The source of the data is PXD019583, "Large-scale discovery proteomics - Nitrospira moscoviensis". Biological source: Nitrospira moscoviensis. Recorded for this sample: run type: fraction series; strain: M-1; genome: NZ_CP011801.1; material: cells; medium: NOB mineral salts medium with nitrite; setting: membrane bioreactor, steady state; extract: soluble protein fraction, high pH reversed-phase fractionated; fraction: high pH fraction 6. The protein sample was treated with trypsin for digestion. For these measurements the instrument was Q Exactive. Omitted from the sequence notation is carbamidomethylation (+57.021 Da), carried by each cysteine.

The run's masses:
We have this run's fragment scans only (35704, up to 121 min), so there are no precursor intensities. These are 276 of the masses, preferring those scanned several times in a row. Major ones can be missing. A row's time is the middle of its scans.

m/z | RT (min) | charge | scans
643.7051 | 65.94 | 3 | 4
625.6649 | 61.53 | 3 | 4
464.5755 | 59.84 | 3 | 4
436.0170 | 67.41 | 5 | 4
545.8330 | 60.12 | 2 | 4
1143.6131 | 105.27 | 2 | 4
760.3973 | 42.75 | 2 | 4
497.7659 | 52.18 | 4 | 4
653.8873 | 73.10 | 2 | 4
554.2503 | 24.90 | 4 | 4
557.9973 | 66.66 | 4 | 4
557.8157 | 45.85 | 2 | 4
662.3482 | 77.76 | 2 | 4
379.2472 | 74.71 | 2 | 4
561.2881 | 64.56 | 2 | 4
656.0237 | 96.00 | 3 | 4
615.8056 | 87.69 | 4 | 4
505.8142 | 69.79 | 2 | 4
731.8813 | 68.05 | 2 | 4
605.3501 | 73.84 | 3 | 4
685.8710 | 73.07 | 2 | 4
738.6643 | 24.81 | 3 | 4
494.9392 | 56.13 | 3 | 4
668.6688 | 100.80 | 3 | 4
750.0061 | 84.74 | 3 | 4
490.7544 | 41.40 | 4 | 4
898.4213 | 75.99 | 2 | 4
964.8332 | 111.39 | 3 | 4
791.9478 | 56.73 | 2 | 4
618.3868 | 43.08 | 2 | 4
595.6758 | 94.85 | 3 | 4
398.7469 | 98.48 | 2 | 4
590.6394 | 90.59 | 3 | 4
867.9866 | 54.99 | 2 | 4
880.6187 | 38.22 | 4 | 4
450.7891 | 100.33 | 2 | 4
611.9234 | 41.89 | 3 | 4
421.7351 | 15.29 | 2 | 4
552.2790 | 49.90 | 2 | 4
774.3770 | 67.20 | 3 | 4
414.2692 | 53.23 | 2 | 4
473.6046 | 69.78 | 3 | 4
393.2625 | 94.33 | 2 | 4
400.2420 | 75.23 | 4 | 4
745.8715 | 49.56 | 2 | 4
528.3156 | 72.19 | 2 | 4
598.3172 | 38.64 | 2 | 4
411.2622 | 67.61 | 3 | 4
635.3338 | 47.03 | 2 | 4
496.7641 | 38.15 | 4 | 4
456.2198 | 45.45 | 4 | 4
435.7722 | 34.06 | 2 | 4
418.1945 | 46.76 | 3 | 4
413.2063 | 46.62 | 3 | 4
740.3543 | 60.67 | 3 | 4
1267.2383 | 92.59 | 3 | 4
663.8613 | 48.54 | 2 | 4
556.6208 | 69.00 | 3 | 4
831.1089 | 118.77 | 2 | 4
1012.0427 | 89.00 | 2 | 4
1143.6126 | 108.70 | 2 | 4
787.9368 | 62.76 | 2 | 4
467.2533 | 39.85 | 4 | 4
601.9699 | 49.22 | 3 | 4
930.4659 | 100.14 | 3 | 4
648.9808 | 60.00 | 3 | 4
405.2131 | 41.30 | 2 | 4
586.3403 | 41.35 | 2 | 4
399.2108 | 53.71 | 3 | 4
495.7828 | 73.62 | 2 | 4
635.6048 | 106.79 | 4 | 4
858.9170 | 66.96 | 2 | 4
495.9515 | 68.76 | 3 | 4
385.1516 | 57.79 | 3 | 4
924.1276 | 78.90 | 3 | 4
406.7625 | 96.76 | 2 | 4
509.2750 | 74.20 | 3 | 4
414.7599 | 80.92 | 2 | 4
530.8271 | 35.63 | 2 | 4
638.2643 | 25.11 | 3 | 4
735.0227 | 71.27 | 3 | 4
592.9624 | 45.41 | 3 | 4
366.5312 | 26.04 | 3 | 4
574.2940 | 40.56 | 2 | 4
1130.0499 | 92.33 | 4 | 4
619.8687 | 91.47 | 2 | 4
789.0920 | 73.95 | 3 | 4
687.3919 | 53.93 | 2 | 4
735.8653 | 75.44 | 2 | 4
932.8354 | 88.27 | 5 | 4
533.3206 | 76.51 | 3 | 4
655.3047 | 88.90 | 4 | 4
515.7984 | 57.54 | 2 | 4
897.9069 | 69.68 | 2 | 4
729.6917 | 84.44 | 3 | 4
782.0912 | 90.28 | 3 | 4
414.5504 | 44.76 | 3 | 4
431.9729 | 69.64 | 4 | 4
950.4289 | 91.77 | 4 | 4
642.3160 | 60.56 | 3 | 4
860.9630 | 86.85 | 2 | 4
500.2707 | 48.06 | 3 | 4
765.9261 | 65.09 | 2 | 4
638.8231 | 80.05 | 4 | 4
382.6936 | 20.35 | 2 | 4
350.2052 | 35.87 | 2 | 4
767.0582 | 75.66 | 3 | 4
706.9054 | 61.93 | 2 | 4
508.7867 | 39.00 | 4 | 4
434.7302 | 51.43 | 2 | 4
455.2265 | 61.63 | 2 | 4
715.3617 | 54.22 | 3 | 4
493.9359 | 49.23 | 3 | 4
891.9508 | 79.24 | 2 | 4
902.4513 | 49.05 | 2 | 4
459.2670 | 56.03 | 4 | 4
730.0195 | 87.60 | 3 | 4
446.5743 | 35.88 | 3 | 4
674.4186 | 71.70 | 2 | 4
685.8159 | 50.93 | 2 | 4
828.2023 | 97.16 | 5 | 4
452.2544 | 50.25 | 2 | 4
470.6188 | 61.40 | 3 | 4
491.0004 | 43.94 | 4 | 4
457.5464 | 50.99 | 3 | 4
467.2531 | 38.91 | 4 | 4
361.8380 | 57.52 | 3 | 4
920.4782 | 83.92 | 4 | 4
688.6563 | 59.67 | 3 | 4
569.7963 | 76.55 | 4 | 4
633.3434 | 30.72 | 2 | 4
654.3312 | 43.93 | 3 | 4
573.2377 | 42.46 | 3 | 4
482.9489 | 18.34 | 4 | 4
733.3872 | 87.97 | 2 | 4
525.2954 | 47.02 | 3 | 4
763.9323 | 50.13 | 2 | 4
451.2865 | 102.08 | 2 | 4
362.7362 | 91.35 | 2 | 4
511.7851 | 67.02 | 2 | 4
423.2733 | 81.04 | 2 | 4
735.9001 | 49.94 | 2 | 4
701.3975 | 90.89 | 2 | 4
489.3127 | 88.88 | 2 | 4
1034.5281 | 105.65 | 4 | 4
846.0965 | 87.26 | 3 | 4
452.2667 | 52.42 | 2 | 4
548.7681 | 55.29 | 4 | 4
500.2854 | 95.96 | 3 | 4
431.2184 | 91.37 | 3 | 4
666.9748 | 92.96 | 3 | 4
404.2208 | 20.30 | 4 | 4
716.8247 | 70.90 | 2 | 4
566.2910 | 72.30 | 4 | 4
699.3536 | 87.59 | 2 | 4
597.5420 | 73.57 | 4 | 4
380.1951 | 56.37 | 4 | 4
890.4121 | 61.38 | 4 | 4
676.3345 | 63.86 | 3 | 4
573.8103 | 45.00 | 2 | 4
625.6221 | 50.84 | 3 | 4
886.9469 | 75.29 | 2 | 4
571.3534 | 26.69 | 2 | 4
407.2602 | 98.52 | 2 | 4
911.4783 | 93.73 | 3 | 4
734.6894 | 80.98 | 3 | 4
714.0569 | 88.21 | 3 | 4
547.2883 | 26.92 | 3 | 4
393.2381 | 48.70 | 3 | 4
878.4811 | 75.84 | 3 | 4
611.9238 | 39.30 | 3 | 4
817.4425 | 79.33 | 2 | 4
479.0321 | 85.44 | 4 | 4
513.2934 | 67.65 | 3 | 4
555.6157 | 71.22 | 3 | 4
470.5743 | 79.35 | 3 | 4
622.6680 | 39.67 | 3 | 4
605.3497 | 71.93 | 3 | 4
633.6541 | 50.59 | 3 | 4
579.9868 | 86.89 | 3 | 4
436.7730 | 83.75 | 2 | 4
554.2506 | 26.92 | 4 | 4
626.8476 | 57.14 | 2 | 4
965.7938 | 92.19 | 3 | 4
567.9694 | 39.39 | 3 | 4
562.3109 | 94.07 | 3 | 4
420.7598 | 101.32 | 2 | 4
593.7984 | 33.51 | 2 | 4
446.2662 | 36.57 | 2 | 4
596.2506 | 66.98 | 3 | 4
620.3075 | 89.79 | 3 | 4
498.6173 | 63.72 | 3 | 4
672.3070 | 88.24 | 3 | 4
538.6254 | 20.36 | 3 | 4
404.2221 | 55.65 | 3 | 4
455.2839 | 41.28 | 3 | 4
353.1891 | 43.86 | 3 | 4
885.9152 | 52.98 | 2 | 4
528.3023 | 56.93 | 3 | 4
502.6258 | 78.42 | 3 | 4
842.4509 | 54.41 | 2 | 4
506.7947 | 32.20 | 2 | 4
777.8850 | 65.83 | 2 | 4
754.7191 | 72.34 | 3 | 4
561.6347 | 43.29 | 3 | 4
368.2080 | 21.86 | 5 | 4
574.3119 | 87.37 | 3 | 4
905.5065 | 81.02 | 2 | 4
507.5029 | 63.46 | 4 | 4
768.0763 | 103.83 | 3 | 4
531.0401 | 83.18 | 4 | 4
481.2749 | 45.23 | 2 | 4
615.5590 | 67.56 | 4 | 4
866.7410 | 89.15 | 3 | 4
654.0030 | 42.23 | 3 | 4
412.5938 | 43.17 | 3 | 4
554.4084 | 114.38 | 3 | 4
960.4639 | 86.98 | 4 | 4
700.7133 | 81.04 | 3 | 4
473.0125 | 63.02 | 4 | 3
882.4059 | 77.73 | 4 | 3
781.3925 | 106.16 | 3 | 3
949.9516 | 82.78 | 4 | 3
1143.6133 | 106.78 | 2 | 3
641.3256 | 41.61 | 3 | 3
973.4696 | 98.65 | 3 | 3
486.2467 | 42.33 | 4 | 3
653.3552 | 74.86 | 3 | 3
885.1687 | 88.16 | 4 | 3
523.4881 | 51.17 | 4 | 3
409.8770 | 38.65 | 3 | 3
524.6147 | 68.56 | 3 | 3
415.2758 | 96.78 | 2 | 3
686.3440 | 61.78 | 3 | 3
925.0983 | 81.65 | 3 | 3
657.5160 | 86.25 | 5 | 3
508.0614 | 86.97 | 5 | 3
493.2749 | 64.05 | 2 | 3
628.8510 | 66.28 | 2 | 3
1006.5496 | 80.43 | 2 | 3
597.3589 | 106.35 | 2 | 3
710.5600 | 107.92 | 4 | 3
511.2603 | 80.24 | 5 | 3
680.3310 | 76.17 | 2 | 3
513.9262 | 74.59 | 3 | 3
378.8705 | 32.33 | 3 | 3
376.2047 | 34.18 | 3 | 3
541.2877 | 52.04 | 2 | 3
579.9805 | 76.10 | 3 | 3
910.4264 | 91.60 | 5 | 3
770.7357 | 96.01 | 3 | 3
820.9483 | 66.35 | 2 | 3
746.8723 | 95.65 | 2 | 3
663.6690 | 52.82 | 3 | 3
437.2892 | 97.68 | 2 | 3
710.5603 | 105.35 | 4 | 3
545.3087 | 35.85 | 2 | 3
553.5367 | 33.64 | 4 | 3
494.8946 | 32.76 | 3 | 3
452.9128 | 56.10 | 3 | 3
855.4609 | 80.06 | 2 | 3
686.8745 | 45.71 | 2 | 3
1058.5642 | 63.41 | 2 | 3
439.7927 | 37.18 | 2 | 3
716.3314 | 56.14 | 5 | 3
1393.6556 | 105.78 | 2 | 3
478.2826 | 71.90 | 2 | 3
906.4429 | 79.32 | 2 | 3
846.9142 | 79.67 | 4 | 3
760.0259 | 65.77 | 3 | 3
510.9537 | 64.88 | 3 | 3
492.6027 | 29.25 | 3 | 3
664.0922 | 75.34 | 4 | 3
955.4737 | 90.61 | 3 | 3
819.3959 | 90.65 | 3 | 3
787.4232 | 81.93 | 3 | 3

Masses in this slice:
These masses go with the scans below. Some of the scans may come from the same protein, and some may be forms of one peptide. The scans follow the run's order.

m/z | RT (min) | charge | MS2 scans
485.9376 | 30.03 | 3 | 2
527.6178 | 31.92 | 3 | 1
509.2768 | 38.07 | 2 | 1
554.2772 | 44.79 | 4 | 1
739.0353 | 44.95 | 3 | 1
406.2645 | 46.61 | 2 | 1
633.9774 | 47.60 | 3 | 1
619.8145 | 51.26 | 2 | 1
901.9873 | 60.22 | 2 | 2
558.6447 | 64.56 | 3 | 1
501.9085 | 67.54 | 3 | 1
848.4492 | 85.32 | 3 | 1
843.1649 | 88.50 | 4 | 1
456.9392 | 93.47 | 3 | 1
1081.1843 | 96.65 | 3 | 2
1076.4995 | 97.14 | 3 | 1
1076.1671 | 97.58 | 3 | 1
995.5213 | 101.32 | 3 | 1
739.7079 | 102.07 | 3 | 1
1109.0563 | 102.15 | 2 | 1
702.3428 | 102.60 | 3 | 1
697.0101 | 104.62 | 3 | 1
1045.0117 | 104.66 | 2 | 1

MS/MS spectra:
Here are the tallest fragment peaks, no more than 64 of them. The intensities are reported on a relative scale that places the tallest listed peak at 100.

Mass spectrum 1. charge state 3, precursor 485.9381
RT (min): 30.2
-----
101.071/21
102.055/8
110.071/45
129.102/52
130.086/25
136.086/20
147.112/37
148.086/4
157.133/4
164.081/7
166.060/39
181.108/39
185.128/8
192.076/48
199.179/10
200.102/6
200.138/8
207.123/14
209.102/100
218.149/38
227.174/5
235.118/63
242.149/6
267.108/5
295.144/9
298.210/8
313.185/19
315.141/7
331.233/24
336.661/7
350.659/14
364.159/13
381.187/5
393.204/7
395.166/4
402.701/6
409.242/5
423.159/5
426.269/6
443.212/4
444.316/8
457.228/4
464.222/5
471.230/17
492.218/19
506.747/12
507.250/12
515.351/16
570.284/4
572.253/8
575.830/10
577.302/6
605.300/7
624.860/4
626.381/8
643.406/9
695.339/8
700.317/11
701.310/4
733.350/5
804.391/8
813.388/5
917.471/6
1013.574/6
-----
Fragment assignments:
147.112	y1
218.149	y2
331.233	y3
444.316	y4
515.351	y5
643.406	y6
575.830	y10^2
209.102	b2
443.212	b4
572.253	b5
700.317	b6
350.659	b6^2
813.388	b7
471.230	b8^2
506.747	b9^2
129.102	y1-H2O
130.086	y1-NH3
200.138	y2-H2O
626.381	y6-NH3
181.108	a2
157.133	internal AI-CO
185.128	internal AI
199.179	internal IL-CO
200.102	internal QA
207.123	internal HP-CO
227.174	internal IL
235.118	internal HP
242.149	internal QI
267.108	internal HE
298.210	internal AIL
313.185	internal IQA
364.159	internal PHE
395.166	internal HEQ
426.269	internal IQAI
492.218	internal PHEQ
605.300	internal PHEQI
101.071	imm(Q)
102.055	imm(E)
110.071	imm(H)
507.250	b9^2 iso1
Peptide call: AHPHEQIQAILAK
Conf.: confident, 99%

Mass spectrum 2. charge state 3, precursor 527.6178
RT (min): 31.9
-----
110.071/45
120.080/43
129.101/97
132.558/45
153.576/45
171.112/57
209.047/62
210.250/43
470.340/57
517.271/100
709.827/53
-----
Fragment assignments:
517.271	y4
171.112	b2
129.101	y1-H2O
110.071	imm(H)
Peptide call: IGVAAHHAGHLPSWK
Conf.: tentative, 60%

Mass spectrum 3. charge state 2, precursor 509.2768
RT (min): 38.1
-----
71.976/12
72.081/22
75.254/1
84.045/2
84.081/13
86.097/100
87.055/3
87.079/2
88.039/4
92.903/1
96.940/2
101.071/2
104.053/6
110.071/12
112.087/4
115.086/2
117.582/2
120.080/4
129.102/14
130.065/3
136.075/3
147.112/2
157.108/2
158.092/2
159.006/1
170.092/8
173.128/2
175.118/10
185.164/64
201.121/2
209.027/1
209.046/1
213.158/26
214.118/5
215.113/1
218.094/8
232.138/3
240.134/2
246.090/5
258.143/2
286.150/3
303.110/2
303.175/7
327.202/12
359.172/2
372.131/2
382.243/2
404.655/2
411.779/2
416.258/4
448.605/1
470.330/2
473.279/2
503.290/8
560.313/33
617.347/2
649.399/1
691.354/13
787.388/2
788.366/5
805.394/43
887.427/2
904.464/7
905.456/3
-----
Fragment assignments:
175.118	y1
232.138	y2
303.175	y3
416.258	y4
503.290	y5
560.313	y6
691.354	y7
805.394	y8
904.464	y9
213.158	b2
327.202	b3
157.108	y1-H2O
158.092	y1-NH3
215.113	y2-NH3
286.150	y3-NH3
787.388	y8-H2O
788.366	y8-NH3
887.427	y9-NH3
185.164	a2
173.128	internal SI-CO
201.121	internal SI
214.118	internal VN
218.094	internal NM-CO
240.134	internal GSI-H2O
246.090	internal NM
258.143	internal GSI
303.110	internal NMG
72.081	imm(V)
86.097	imm(L/I)
87.055	imm(N)
104.053	imm(M)
112.087	imm(R-NH3)
Peptide call: IVNMGSIAGR
Conf.: confident, 99%

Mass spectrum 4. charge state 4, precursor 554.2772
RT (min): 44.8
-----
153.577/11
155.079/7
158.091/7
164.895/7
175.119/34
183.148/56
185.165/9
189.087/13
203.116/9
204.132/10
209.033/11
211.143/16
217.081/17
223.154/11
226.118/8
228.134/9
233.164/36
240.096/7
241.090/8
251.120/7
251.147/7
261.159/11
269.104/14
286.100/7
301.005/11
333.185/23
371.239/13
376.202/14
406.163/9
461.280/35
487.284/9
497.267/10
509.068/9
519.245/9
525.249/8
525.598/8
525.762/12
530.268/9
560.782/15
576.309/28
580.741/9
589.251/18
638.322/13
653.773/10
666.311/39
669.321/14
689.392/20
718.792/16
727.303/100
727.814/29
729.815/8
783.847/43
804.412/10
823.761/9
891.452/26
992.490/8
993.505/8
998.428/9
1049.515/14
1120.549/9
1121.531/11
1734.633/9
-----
Fragment assignments:
175.119	y1
333.185	y3
461.280	y4
576.309	y5
689.392	y6
804.412	y7
891.452	y8
992.490	y9
1049.515	y10
1120.549	y11
560.782	y11^2
261.159	b2
666.311	b5
158.091	y1-NH3
233.164	a2
638.322	a5
406.163	internal MHH
519.245	internal MHHI
Peptide call: LFMHHIVSEAGTSDIDKTGR
Conf.: confident, 99%

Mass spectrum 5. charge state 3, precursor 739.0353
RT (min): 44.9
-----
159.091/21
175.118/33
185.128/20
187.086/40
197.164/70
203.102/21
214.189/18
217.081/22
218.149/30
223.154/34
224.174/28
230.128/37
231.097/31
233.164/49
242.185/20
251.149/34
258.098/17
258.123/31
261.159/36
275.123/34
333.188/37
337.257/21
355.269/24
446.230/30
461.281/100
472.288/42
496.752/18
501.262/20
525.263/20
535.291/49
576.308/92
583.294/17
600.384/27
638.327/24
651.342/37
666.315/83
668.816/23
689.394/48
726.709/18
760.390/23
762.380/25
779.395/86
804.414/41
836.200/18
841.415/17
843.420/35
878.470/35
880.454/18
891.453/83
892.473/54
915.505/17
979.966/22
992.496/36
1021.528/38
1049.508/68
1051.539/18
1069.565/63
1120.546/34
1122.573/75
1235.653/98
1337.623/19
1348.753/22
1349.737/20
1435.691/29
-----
Fragment assignments:
175.118	y1
333.188	y3
461.281	y4
576.308	y5
689.394	y6
804.414	y7
891.453	y8
446.230	y8^2
992.496	y9
496.752	y9^2
1049.508	y10
525.263	y10^2
1120.546	y11
668.816	y13^2
1435.691	y14
843.420	y16^2
261.159	b2
666.315	b5
779.395	b6
878.470	b7
583.294	b10^2
233.164	a2
217.081	internal SE
223.154	internal HI-CO
251.149	internal HI
275.123	internal HH
Peptide call: LFMHHIVSEAGTSDIDKTGR as its M+1 isotope
Conf.: confident, 99%

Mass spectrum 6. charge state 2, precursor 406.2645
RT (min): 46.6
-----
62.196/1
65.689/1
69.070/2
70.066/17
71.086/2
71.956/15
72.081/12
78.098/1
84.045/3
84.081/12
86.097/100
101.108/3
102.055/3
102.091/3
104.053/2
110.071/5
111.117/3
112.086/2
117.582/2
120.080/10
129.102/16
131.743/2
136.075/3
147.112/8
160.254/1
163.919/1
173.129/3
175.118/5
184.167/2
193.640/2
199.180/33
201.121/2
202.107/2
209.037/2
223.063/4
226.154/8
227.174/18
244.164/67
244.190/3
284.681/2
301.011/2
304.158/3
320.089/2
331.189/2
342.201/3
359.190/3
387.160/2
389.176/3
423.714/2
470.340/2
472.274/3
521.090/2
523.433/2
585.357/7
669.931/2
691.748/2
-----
Fragment assignments:
147.112	y1
244.164	y2
359.190	y3
472.274	y4
585.357	y5
227.174	b2
129.102	y1-H2O
226.154	y2-H2O
199.180	a2
342.201	internal LID
70.066	imm(P)
84.081	imm(K-NH3)
86.097	imm(L/I)
101.108	imm(K)
Peptide call: LLLIDPK
Conf.: confident, 98%

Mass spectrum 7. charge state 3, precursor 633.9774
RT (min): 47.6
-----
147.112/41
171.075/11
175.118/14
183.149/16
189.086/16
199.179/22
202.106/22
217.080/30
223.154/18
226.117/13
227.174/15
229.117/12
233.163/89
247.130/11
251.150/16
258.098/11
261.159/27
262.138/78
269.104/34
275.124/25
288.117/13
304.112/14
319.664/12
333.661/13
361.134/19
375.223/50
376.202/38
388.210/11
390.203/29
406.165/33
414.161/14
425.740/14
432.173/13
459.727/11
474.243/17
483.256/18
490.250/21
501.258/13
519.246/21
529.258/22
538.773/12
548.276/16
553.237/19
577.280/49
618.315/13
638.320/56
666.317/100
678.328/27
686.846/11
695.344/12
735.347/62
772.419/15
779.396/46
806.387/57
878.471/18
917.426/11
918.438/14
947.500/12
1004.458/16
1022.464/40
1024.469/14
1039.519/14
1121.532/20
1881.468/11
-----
Against scan 4, the neutral mass is about 314.17 Da lighter. Recurring here: scan 4's b2 and b5. Shifted by that mass: that scan's y4 to 147.112 (y1 here), y5 to 262.138 (y2 here), y6 to 375.223 (y3 here), y7 to 490.250 (y4 here), y8 to 577.280 (y5 here).
Fragment assignments:
147.112	y1
262.138	y2
375.223	y3
490.250	y4
577.280	y5
678.328	y6
735.347	y7
806.387	y8
1022.464	y10
1121.532	y11
261.159	b2
529.258	b4
666.317	b5
333.661	b5^2
779.396	b6
390.203	b6^2
878.471	b7
483.256	b8^2
917.426	y9-H2O
1004.458	y10-H2O
947.500	b8-H2O
474.243	b8-H2O^2
538.773	b9-H2O^2
233.163	a2
638.320	a5
171.075	internal TS-H2O
189.086	internal TS
217.080	internal SE
223.154	internal HI-CO
229.117	internal DI
247.130	internal HH-CO
251.150	internal HI
269.104	internal MH
275.124	internal HH
288.117	internal SEA
304.112	internal TSD
361.134	internal GTSD
388.210	internal HHI
406.165	internal MHH
519.246	internal MHHI
Peptide call: LFMHHIVSEAGTSDIDK
Conf.: confident, 99%

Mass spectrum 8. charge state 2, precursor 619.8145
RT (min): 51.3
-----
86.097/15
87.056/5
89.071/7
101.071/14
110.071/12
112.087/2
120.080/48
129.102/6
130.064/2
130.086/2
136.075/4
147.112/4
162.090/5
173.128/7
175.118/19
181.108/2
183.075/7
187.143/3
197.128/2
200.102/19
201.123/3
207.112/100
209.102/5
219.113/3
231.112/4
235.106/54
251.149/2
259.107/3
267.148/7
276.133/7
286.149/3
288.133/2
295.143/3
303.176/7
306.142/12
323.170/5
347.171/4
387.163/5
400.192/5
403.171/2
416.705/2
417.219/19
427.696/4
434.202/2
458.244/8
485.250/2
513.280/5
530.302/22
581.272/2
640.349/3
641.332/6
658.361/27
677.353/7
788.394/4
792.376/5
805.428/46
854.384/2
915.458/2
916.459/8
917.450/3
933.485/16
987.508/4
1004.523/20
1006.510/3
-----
Fragment assignments:
175.118	y1
303.176	y2
417.219	y3
530.302	y4
658.361	y5
805.428	y6
933.485	y7
1004.523	y8
235.106	b2
306.142	b3
434.202	b4
581.272	b5
286.149	y2-NH3
400.192	y3-NH3
513.280	y4-NH3
641.332	y5-NH3
788.394	y6-NH3
916.459	y7-NH3
288.133	b3-H2O
207.112	a2
200.102	internal AQ
219.113	internal FA
276.133	internal QF
347.171	internal FAQ
86.097	imm(L/I)
87.056	imm(N)
101.071	imm(Q)
112.087	imm(R-NH3)
120.080	imm(F)
Peptide call: SFAQFQLNQR
Conf.: confident, 99%

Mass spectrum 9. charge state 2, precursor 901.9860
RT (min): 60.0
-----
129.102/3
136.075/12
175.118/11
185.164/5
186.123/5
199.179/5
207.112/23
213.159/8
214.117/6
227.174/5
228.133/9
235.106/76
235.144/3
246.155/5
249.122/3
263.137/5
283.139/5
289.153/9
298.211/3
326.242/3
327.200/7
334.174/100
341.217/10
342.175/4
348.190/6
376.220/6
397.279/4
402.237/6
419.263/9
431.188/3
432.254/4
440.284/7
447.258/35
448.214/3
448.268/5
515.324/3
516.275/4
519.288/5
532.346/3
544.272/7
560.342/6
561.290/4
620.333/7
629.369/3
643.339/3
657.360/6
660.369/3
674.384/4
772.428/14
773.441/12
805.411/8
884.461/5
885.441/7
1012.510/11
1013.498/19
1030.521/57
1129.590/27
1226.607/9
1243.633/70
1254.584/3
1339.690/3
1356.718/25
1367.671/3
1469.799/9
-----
Fragment assignments:
175.118	y1
246.155	y2
432.254	y4
519.288	y5
620.333	y6
805.411	y8
1030.521	y10
1129.590	y11
1243.633	y12
1356.718	y13
1469.799	y14
235.106	b2
334.174	b3
447.258	b4
560.342	b5
674.384	b6
884.461	y9-H2O
885.441	y9-NH3
1012.510	y10-H2O
1013.498	y10-NH3
1226.607	y12-NH3
1339.690	y13-NH3
657.360	b6-NH3
207.112	a2
419.263	a4
532.346	a5
185.164	internal VL-CO
186.123	internal NV-CO
199.179	internal LI-CO
213.159	internal VL
214.117	internal NV
227.174	internal LI
228.133	internal IN
235.144	internal YV-CO
263.137	internal YV
283.139	internal QPG
326.242	internal VLI
327.200	internal INV
341.217	internal LIN
342.175	internal NVQ
376.220	internal YVL
440.284	internal VLIN
136.075	imm(Y)
Peptide call: AYVLINVQPGQTSSVAR
Conf.: confident, 99%

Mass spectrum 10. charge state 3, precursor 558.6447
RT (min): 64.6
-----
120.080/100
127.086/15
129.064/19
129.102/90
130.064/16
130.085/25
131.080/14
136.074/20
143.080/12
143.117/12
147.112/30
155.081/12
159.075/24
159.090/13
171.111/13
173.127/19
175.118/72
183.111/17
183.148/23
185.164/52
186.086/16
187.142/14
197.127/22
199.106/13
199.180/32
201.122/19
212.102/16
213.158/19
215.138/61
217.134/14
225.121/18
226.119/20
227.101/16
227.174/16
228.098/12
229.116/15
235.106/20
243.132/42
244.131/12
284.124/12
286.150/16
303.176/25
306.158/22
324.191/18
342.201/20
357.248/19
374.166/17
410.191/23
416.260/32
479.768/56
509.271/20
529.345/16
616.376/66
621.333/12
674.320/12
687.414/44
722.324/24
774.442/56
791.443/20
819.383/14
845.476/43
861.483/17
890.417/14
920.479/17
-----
Fragment assignments:
175.118	y1
303.176	y2
416.260	y3
529.345	y4
616.376	y5
687.414	y6
774.442	y7
845.476	y8
243.132	b2
342.201	b3
286.150	y2-NH3
225.121	b2-H2O
324.191	b3-H2O
215.138	a2
374.166	internal STGQ
Peptide call: ELVLSTGQASASLIQR as its M+1 isotope
Conf.: confident, 99%

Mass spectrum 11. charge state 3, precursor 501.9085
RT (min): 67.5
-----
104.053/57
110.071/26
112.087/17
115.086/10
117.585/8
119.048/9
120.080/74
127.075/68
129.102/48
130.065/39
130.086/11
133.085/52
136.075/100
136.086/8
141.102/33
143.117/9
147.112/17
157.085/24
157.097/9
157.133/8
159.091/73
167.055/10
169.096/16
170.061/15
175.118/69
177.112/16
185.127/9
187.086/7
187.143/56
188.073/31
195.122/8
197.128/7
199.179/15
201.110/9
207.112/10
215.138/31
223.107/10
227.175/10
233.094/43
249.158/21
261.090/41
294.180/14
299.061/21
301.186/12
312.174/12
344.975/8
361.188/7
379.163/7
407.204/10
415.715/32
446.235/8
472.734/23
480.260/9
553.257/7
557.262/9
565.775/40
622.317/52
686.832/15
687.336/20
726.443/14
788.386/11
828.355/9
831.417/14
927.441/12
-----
Fragment assignments:
175.118	y1
415.715	y6^2
472.734	y7^2
565.775	y8^2
622.317	y9^2
686.832	y10^2
261.090	b2
407.204	y6-NH3^2
927.441	y7-NH3
557.262	y8-NH3^2
233.094	a2
104.053	imm(M)
112.087	imm(R-NH3)
159.091	imm(W)
687.336	y10^2 iso1
Peptide call: MEIWNPSEWRR
Conf.: confident, 99%

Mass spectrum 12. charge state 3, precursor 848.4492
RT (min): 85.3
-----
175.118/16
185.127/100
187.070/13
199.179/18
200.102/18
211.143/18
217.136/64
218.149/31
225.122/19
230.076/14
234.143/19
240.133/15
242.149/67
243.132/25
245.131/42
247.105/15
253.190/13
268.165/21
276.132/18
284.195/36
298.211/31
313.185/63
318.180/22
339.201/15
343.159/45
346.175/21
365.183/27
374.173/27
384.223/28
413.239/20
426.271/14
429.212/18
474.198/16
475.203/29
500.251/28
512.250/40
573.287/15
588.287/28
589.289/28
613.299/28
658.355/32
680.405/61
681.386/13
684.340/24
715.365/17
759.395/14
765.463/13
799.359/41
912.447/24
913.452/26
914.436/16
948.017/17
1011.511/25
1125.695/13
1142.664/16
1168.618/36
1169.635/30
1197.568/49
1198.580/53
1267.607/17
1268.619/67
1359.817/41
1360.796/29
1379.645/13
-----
Fragment assignments:
218.149	y2
1125.695	y10
1359.817	y12
680.405	y12^2
765.463	y14^2
948.017	y17^2
245.131	b2
374.173	b3
217.136	a2
346.175	a3
Peptide call: MLEFQSYDGIPHLLRPVITDAK
Conf.: fairly confident, 90%
Probably co-isolated: IALQAGEVIDATFMSK, charge 2, m/z 847.44; its peaks: b2 185.127, y2 234.143, b3 298.211, y3 365.183, b4 426.271, y4 512.250, y5 613.299, y6 684.340, y7 799.359, y8 912.447, y9 1011.511, y12 1268.619

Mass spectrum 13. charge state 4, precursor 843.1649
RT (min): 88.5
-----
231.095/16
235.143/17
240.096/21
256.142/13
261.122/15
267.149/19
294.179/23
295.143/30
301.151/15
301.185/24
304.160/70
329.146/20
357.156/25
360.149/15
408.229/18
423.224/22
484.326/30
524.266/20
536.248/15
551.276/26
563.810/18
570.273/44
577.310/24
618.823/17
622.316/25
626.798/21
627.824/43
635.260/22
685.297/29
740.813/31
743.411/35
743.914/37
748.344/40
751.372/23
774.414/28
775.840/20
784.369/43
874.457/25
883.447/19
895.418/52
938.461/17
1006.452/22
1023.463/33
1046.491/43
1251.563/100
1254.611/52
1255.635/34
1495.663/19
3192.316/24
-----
Fragment assignments:
304.160	y2
635.260	y5
748.344	y6
895.418	y7
1023.463	y8
1251.563	y10
577.310	b11^2
627.824	b12^2
774.414	b15^2
1006.452	y8-NH3
618.823	b12-H2O^2
294.179	internal PPV
329.146	internal EQA
357.156	internal PMQ
423.224	internal PPVE
551.276	internal PPVEQ
622.316	internal PPVEQA
Peptide call: KVAGLHEAFAETPPVEQAELPMQFLSEDER as its M+1 isotope
Conf.: fairly confident, 90%

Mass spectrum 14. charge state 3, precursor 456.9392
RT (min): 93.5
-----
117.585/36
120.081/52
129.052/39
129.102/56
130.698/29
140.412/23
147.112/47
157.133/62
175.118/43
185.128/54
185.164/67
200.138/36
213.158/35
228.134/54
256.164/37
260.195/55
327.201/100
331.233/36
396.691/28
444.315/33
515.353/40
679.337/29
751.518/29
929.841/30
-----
Fragment assignments:
147.112	y1
260.195	y2
331.233	y3
444.315	y4
515.353	y5
213.158	b2
327.201	b3
129.102	y1-H2O
185.164	a2
256.164	internal ALA
Peptide call: IVNLADDLALALK
Conf.: confident, 99%

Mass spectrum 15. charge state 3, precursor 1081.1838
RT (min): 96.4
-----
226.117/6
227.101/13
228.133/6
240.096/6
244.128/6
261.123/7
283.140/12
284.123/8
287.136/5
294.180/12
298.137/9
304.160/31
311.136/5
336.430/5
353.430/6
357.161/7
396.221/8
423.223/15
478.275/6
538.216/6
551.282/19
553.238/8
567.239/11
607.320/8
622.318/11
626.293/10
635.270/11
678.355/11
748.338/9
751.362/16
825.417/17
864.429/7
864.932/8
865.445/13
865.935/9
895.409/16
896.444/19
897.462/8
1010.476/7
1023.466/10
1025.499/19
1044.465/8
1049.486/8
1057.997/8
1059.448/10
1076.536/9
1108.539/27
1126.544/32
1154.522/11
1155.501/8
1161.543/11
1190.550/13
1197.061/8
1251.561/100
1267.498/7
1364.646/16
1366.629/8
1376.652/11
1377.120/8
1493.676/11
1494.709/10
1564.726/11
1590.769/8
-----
Fragment assignments:
304.160	y2
635.270	y5
748.338	y6
895.409	y7
1023.466	y8
1154.522	y9
1251.561	y10
626.293	y10^2
1364.646	y11
1493.676	y12
1564.726	y13
1057.997	y18^2
1108.539	y19^2
228.133	b3
478.275	b5
607.320	b6
678.355	b7
825.417	b8
896.444	b9
1025.499	b10
1126.544	b11
287.136	y2-NH3
1049.486	y18-NH3^2
294.180	internal PPV
423.223	internal PPVE
551.282	internal PPVEQ
622.318	internal PPVEQA
Peptide call: VAGLHEAFAETPPVEQAELPMQFLSEDER as its M+1 isotope
Conf.: confident, 98%

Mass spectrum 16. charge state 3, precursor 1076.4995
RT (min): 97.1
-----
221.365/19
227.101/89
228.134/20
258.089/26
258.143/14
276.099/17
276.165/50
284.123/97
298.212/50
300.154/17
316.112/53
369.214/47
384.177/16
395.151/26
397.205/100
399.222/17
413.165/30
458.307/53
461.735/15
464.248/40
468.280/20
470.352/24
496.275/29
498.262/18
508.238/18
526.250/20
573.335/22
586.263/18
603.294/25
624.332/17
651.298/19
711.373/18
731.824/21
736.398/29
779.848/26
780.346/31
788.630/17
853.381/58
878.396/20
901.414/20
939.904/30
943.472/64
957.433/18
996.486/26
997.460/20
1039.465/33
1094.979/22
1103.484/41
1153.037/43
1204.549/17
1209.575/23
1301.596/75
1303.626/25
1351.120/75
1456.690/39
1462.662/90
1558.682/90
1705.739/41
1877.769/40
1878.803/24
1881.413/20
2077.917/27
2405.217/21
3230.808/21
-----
Fragment assignments:
603.294	y5
943.472	y8
1204.549	y10
1301.596	y11
651.298	y11^2
1558.682	y13
779.848	y13^2
1705.739	y14
853.381	y14^2
2077.917	y18
1039.465	y18^2
1103.484	y19^2
1153.037	y20^2
1209.575	y21^2
1351.120	y24^2
316.112	b3
413.165	b4
526.250	b5
258.143	y2-NH3
586.263	y5-NH3
1094.979	y19-NH3^2
395.151	b4-H2O
508.238	b5-H2O
1303.626	b24-H2O^2
227.101	internal EP
228.134	internal VQ
258.089	internal PC
284.123	internal PDA
300.154	internal DAI
397.205	internal LPDA
399.222	internal DAIV
496.275	internal PDAIV
624.332	internal PDAIVQ
780.346	y13^2 iso1
Peptide call: DAEPLPDAIVQSLGDFPCPTCPSRPACQK as its M+1 isotope
Conf.: fairly confident, 90%

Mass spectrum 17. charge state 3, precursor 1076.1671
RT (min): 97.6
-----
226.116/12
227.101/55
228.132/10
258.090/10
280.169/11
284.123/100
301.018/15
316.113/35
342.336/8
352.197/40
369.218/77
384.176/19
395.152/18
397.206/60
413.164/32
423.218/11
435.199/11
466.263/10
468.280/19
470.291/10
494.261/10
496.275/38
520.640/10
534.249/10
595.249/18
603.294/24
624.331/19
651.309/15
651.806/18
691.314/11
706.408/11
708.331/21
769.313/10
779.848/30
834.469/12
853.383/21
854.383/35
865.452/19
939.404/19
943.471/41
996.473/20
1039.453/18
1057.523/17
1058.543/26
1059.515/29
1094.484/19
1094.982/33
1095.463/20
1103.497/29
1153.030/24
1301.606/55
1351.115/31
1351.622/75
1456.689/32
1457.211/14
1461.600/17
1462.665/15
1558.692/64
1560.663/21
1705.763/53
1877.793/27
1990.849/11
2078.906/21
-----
Fragment assignments:
435.199	y3
603.294	y5
943.471	y8
1103.497	y9
1301.606	y11
651.309	y11^2
1558.692	y13
779.848	y13^2
1705.763	y14
853.383	y14^2
1877.793	y16
939.404	y16^2
1039.453	y18^2
1153.030	y20^2
1351.115	y24^2
316.113	b3
413.164	b4
1094.484	y19-H2O^2
1094.982	y19-NH3^2
395.152	b4-H2O
284.123	internal PDA
397.206	internal LPDA
494.261	internal PLPDA
496.275	internal PDAIV
624.331	internal PDAIVQ
651.806	y11^2 iso1
1351.622	y24^2 iso1
Peptide call: DAEPLPDAIVQSLGDFPCPTCPSRPACQK
Conf.: fairly confident, 90%

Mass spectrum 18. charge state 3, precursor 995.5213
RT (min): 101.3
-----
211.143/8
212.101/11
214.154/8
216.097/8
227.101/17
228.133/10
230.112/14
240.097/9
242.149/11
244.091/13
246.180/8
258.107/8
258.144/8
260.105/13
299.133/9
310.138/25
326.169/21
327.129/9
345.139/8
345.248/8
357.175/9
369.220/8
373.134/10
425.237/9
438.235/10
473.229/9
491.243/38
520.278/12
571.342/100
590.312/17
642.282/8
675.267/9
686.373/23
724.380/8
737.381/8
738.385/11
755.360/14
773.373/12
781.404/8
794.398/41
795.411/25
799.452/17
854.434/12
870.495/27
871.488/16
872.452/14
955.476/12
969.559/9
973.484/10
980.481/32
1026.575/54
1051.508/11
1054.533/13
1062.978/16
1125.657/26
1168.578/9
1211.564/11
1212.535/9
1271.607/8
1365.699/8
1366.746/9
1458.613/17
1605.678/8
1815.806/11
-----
Fragment assignments:
246.180	y2
345.248	y3
571.342	y5
686.373	y6
799.452	y7
870.495	y8
969.559	y9
1026.575	y10
1125.657	y11
773.373	b10
872.452	b11
973.484	b12
299.133	b4-H2O
642.282	b9-H2O
755.360	b10-H2O
854.434	b11-H2O
955.476	b12-H2O
1054.533	b13-H2O
212.101	internal GTA-H2O
216.097	internal ASG
228.133	internal GGI
230.112	internal GTA
244.091	internal AN[+0.9840]G
260.105	internal GAM
326.169	internal IDP
345.139	internal TAN[+0.9840]G
425.237	internal PEVV
Peptide call: TASGTAGGGIVTVTAN[+0.9840]GAMQIVGVAIDPEVVK
Conf.: leaning, 80%

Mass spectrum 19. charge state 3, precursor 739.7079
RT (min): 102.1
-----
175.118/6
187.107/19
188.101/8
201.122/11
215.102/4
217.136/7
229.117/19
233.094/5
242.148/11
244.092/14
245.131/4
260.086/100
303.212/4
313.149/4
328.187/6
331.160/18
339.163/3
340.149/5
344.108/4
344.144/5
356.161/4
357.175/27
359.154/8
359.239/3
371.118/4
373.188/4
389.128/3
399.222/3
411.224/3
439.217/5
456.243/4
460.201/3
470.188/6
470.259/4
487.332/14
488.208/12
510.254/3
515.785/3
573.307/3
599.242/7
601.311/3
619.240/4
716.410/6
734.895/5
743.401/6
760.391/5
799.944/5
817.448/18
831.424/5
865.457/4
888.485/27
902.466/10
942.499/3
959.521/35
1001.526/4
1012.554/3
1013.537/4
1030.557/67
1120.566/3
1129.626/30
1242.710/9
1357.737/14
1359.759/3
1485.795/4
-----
Fragment assignments:
303.212	y2
487.332	y4
817.448	y7
888.485	y8
959.521	y9
1030.557	y10
515.785	y10^2
1129.626	y11
1242.710	y12
1357.737	y13
1485.795	y14
743.401	y14^2
799.944	y15^2
865.457	y16^2
260.086	b3
359.154	b4
619.240	b6
942.499	y9-NH3
1012.554	y10-H2O
1013.537	y10-NH3
470.188	b5-H2O
331.160	a4
187.107	internal DV-CO
201.122	internal VE-CO
215.102	internal DV
217.136	internal ML-CO
229.117	internal VE
242.148	internal LQ
244.092	internal QD
245.131	internal ML
328.187	internal DLV
344.144	internal DVE
357.175	internal LQD
373.188	internal MLQ
399.222	internal DLVA
456.243	internal QDLV
470.259	internal LQDL
Peptide call: SGDVEMLQDLVAAATNDALRK
Conf.: confident, 99%

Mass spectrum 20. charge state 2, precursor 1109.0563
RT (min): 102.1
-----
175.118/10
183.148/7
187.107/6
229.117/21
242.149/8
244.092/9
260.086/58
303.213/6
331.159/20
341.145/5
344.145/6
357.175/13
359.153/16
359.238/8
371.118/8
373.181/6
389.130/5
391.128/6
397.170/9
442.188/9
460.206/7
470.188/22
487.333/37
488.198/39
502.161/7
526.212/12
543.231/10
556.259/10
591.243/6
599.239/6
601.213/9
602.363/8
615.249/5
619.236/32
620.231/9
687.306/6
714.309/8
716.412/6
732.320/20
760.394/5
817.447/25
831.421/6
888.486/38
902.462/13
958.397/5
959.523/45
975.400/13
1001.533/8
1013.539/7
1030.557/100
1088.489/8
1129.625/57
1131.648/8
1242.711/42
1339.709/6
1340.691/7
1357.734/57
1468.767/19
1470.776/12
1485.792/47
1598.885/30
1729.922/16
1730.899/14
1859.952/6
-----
The same neutral mass as scan 19, in a different charge state and at about the same time. Recurring here: that scan's y7, y8, y9, y10, y11, y12, y13 and y14.
Fragment assignments:
303.213	y2
487.333	y4
602.363	y5
817.447	y7
888.486	y8
959.523	y9
1030.557	y10
1129.625	y11
1242.711	y12
1357.734	y13
1485.792	y14
1598.885	y15
1729.922	y16
260.086	b3
359.153	b4
488.198	b5
619.236	b6
732.320	b7
975.400	b9
1088.489	b10
1013.539	y10-NH3
1468.767	y14-NH3
341.145	b4-H2O
470.188	b5-H2O
714.309	b7-H2O
331.159	a4
591.243	a6
229.117	internal VE
242.149	internal LQ
244.092	internal QD
344.145	internal DVE
357.175	internal LQD
Peptide call: SGDVEMLQDLVAAATNDALRK
Conf.: confident, 99%

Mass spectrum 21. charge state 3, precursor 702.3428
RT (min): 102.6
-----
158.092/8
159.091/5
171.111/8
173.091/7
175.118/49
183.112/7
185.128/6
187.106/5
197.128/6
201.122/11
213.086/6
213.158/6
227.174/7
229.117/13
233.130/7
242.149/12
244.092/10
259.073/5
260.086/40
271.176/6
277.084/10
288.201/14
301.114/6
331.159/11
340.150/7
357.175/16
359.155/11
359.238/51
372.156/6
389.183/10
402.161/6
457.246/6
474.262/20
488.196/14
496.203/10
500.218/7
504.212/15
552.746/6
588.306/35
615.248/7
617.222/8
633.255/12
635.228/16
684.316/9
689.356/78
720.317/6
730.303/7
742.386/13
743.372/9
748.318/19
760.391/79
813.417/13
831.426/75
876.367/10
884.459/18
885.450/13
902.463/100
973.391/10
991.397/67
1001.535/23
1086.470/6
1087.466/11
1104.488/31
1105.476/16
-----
Against scan 20, the neutral mass is about 112.09 Da lighter. The peaks in common include that scan's b3, b4 and b5.
Fragment assignments:
175.118	y1
288.201	y2
359.238	y3
474.262	y4
588.306	y5
689.356	y6
760.391	y7
831.426	y8
902.463	y9
1001.535	y10
260.086	b3
359.155	b4
488.196	b5
635.228	b6
748.318	b7
876.367	b8
991.397	b9
1104.488	b10
158.092	y1-NH3
271.176	y2-NH3
742.386	y7-H2O
813.417	y8-H2O
884.459	y9-H2O
617.222	b6-H2O
684.316	b7-CH4SO
730.303	b7-H2O
973.391	b9-H2O
1086.470	b10-H2O
331.159	a4
720.317	a7
171.111	internal VA
173.091	internal AT
185.128	internal AL
201.122	internal VE-CO
213.158	internal LV
229.117	internal VE
242.149	internal LQ
244.092	internal QD
259.073	internal EM[+15.9949]-H2O
277.084	internal EM[+15.9949]
301.114	internal NDA
357.175	internal LQD
389.183	internal M[+15.9949]LQ
402.161	internal ATND
504.212	internal M[+15.9949]LQD
Peptide call: SGDVEM[+15.9949]LQDLVAAATNDALR
Conf.: confident, 99%

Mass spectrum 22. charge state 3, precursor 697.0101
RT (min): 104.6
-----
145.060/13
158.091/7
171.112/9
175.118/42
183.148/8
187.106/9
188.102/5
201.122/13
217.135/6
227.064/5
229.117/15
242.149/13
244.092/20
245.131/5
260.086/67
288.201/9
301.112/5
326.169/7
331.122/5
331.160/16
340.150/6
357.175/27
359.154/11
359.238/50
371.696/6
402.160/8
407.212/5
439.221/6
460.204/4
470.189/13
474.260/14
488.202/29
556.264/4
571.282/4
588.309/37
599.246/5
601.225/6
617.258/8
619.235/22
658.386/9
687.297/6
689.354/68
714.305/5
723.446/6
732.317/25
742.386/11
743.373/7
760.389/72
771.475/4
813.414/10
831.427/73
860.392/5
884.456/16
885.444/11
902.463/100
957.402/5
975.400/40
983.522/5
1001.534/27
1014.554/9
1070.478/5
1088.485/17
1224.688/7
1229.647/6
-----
Relative to scan 21, this peptide measures about 16.00 Da lighter. The peaks in common include that scan's y3, y4, y5, y6, y7, y8, y9 and y10. Shifted by that mass: that scan's b6 to 619.235, b7 to 732.317, b9 to 975.400, b10 to 1088.485.
Fragment assignments:
175.118	y1
288.201	y2
359.238	y3
474.260	y4
588.309	y5
689.354	y6
760.389	y7
831.427	y8
902.463	y9
1001.534	y10
1229.647	y12
145.060	b2
260.086	b3
359.154	b4
488.202	b5
619.235	b6
732.317	b7
975.400	b9
1088.485	b10
158.091	y1-NH3
571.282	y5-NH3
742.386	y7-H2O
743.373	y7-NH3
371.696	y7-H2O^2
813.414	y8-H2O
407.212	y8-H2O^2
884.456	y9-H2O
885.444	y9-NH3
983.522	y10-H2O
470.189	b5-H2O
601.225	b6-H2O
714.305	b7-H2O
957.402	b9-H2O
1070.478	b10-H2O
331.160	a4
460.204	a5
171.112	internal VA
201.122	internal VE-CO
217.135	internal ML-CO
229.117	internal VE
242.149	internal LQ
244.092	internal QD
245.131	internal ML
301.112	internal NDA
331.122	internal TND
357.175	internal LQD
402.160	internal ATND
Peptide call: SGDVEMLQDLVAAATNDALR
Conf.: confident, 99%

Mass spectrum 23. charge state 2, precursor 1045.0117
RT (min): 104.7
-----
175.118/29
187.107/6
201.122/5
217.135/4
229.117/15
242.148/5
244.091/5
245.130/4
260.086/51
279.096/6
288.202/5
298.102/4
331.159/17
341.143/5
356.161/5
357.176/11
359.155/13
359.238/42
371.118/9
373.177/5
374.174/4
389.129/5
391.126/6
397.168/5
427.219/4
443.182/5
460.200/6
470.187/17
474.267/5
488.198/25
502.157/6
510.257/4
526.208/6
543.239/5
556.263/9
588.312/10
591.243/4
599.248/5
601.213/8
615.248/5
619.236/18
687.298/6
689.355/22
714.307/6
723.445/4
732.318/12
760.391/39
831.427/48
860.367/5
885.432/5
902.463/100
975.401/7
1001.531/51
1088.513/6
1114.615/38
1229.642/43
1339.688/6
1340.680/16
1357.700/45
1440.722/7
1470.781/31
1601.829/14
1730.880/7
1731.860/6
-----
Same neutral mass as scan 22, in a different charge state and at about the same time. Shared peaks include that scan's y4, y5, y6, y7, y8, y9, y10 and y12.
Fragment assignments:
175.118	y1
288.202	y2
359.238	y3
474.267	y4
588.312	y5
689.355	y6
760.391	y7
831.427	y8
902.463	y9
1001.531	y10
1114.615	y11
1229.642	y12
1357.700	y13
1470.781	y14
1601.829	y15
1730.880	y16
260.086	b3
359.155	b4
488.198	b5
619.236	b6
732.318	b7
975.401	b9
885.432	y9-NH3
1339.688	y13-H2O
1340.680	y13-NH3
341.143	b4-H2O
470.187	b5-H2O
714.307	b7-H2O
331.159	a4
460.200	a5
591.243	a6
201.122	internal VE-CO
217.135	internal ML-CO
229.117	internal VE
242.148	internal LQ
244.091	internal QD
245.130	internal ML
356.161	internal EML-H2O
357.176	internal LQD
374.174	internal EML
Peptide call: SGDVEMLQDLVAAATNDALR
Conf.: confident, 99%

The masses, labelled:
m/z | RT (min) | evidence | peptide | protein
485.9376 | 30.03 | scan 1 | AHPHEQIQAILAK | Putative Helicase (C-terminal) (A0A0K2GCZ6)
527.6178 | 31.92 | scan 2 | IGVAAHHAGHLPSWK (uncertain) | Putative Helicase (C-terminal) (A0A0K2GCZ6), if the peptide is right
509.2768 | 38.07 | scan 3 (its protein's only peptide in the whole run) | IVNMGSIAGR | Oxidoreductase, Glucose/ribitol dehydrogenase family (A0A0K2GED2) (rests on one peptide)
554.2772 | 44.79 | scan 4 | LFMHHIVSEAGTSDIDKTGR | mraZ
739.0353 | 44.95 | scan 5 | LFMHHIVSEAGTSDIDKTGR as its M+1 isotope | mraZ
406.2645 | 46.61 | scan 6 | LLLIDPK | ftsK
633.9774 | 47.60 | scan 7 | LFMHHIVSEAGTSDIDK | mraZ
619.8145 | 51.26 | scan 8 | SFAQFQLNQR | Putative Helicase (C-terminal) (A0A0K2GCZ6)
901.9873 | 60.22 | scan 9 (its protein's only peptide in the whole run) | AYVLINVQPGQTSSVAR | Putative Transcriptional regulator, AsnC family (Modular protein) (A0A0K2GAG5) (rests on one peptide)
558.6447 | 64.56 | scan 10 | ELVLSTGQASASLIQR as its M+1 isotope | ftsK
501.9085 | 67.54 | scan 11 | MEIWNPSEWRR | mraZ
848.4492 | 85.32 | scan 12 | MLEFQSYDGIPHLLRPVITDAK | ftsK
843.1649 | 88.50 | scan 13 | KVAGLHEAFAETPPVEQAELPMQFLSEDER as its M+1 isotope | ftsK
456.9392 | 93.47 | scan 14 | IVNLADDLALALK | ftsK
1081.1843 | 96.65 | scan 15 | VAGLHEAFAETPPVEQAELPMQFLSEDER as its M+1 isotope | ftsK
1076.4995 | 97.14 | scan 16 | DAEPLPDAIVQSLGDFPCPTCPSRPACQK as its M+1 isotope | Putative Helicase (C-terminal) (A0A0K2GCZ6)
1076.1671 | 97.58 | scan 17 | DAEPLPDAIVQSLGDFPCPTCPSRPACQK | Putative Helicase (C-terminal) (A0A0K2GCZ6)
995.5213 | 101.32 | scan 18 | TASGTAGGGIVTVTAN[+0.9840]GAMQIVGVAIDPEVVK (uncertain) | ybaB, if the peptide is right
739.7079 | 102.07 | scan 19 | SGDVEMLQDLVAAATNDALRK | ybaB
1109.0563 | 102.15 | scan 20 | SGDVEMLQDLVAAATNDALRK | ybaB
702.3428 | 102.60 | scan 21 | SGDVEM[+15.9949]LQDLVAAATNDALR | ybaB
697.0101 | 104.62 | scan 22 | SGDVEMLQDLVAAATNDALR | ybaB
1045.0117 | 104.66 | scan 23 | SGDVEMLQDLVAAATNDALR | ybaB

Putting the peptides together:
- Scans 1, 8, 16 and 17: 3 peptides of Putative Helicase (C-terminal) (NITMOv2_2415, A0A0K2GCZ6). These scans cover residues 206-228 and 383-411 of its 619 residues. Scan 2 may belong here too.
- Scans 4, 5, 7 and 11: 3 peptides of Transcriptional regulator MraZ (mraZ, A0A0K2G8V8). These scans cover residues 69-88 and 116-126 of its 146 residues.
- Scans 6, 10, 12, 13, 14 and 15: 6 peptides of DNA translocase FtsK 2 (ftsK, A0A0K2G7I9). These scans cover residues 363-375, 476-504, 538-567 and 749-764 of its 809 residues.
- Scans 19, 20, 21, 22 and 23: 2 peptides of Nucleoid-associated protein NITMOv2_0205 (ybaB, A0A0K2G6T8). These scans cover residues 65-85 of its 107 residues. Scan 18 may belong here too.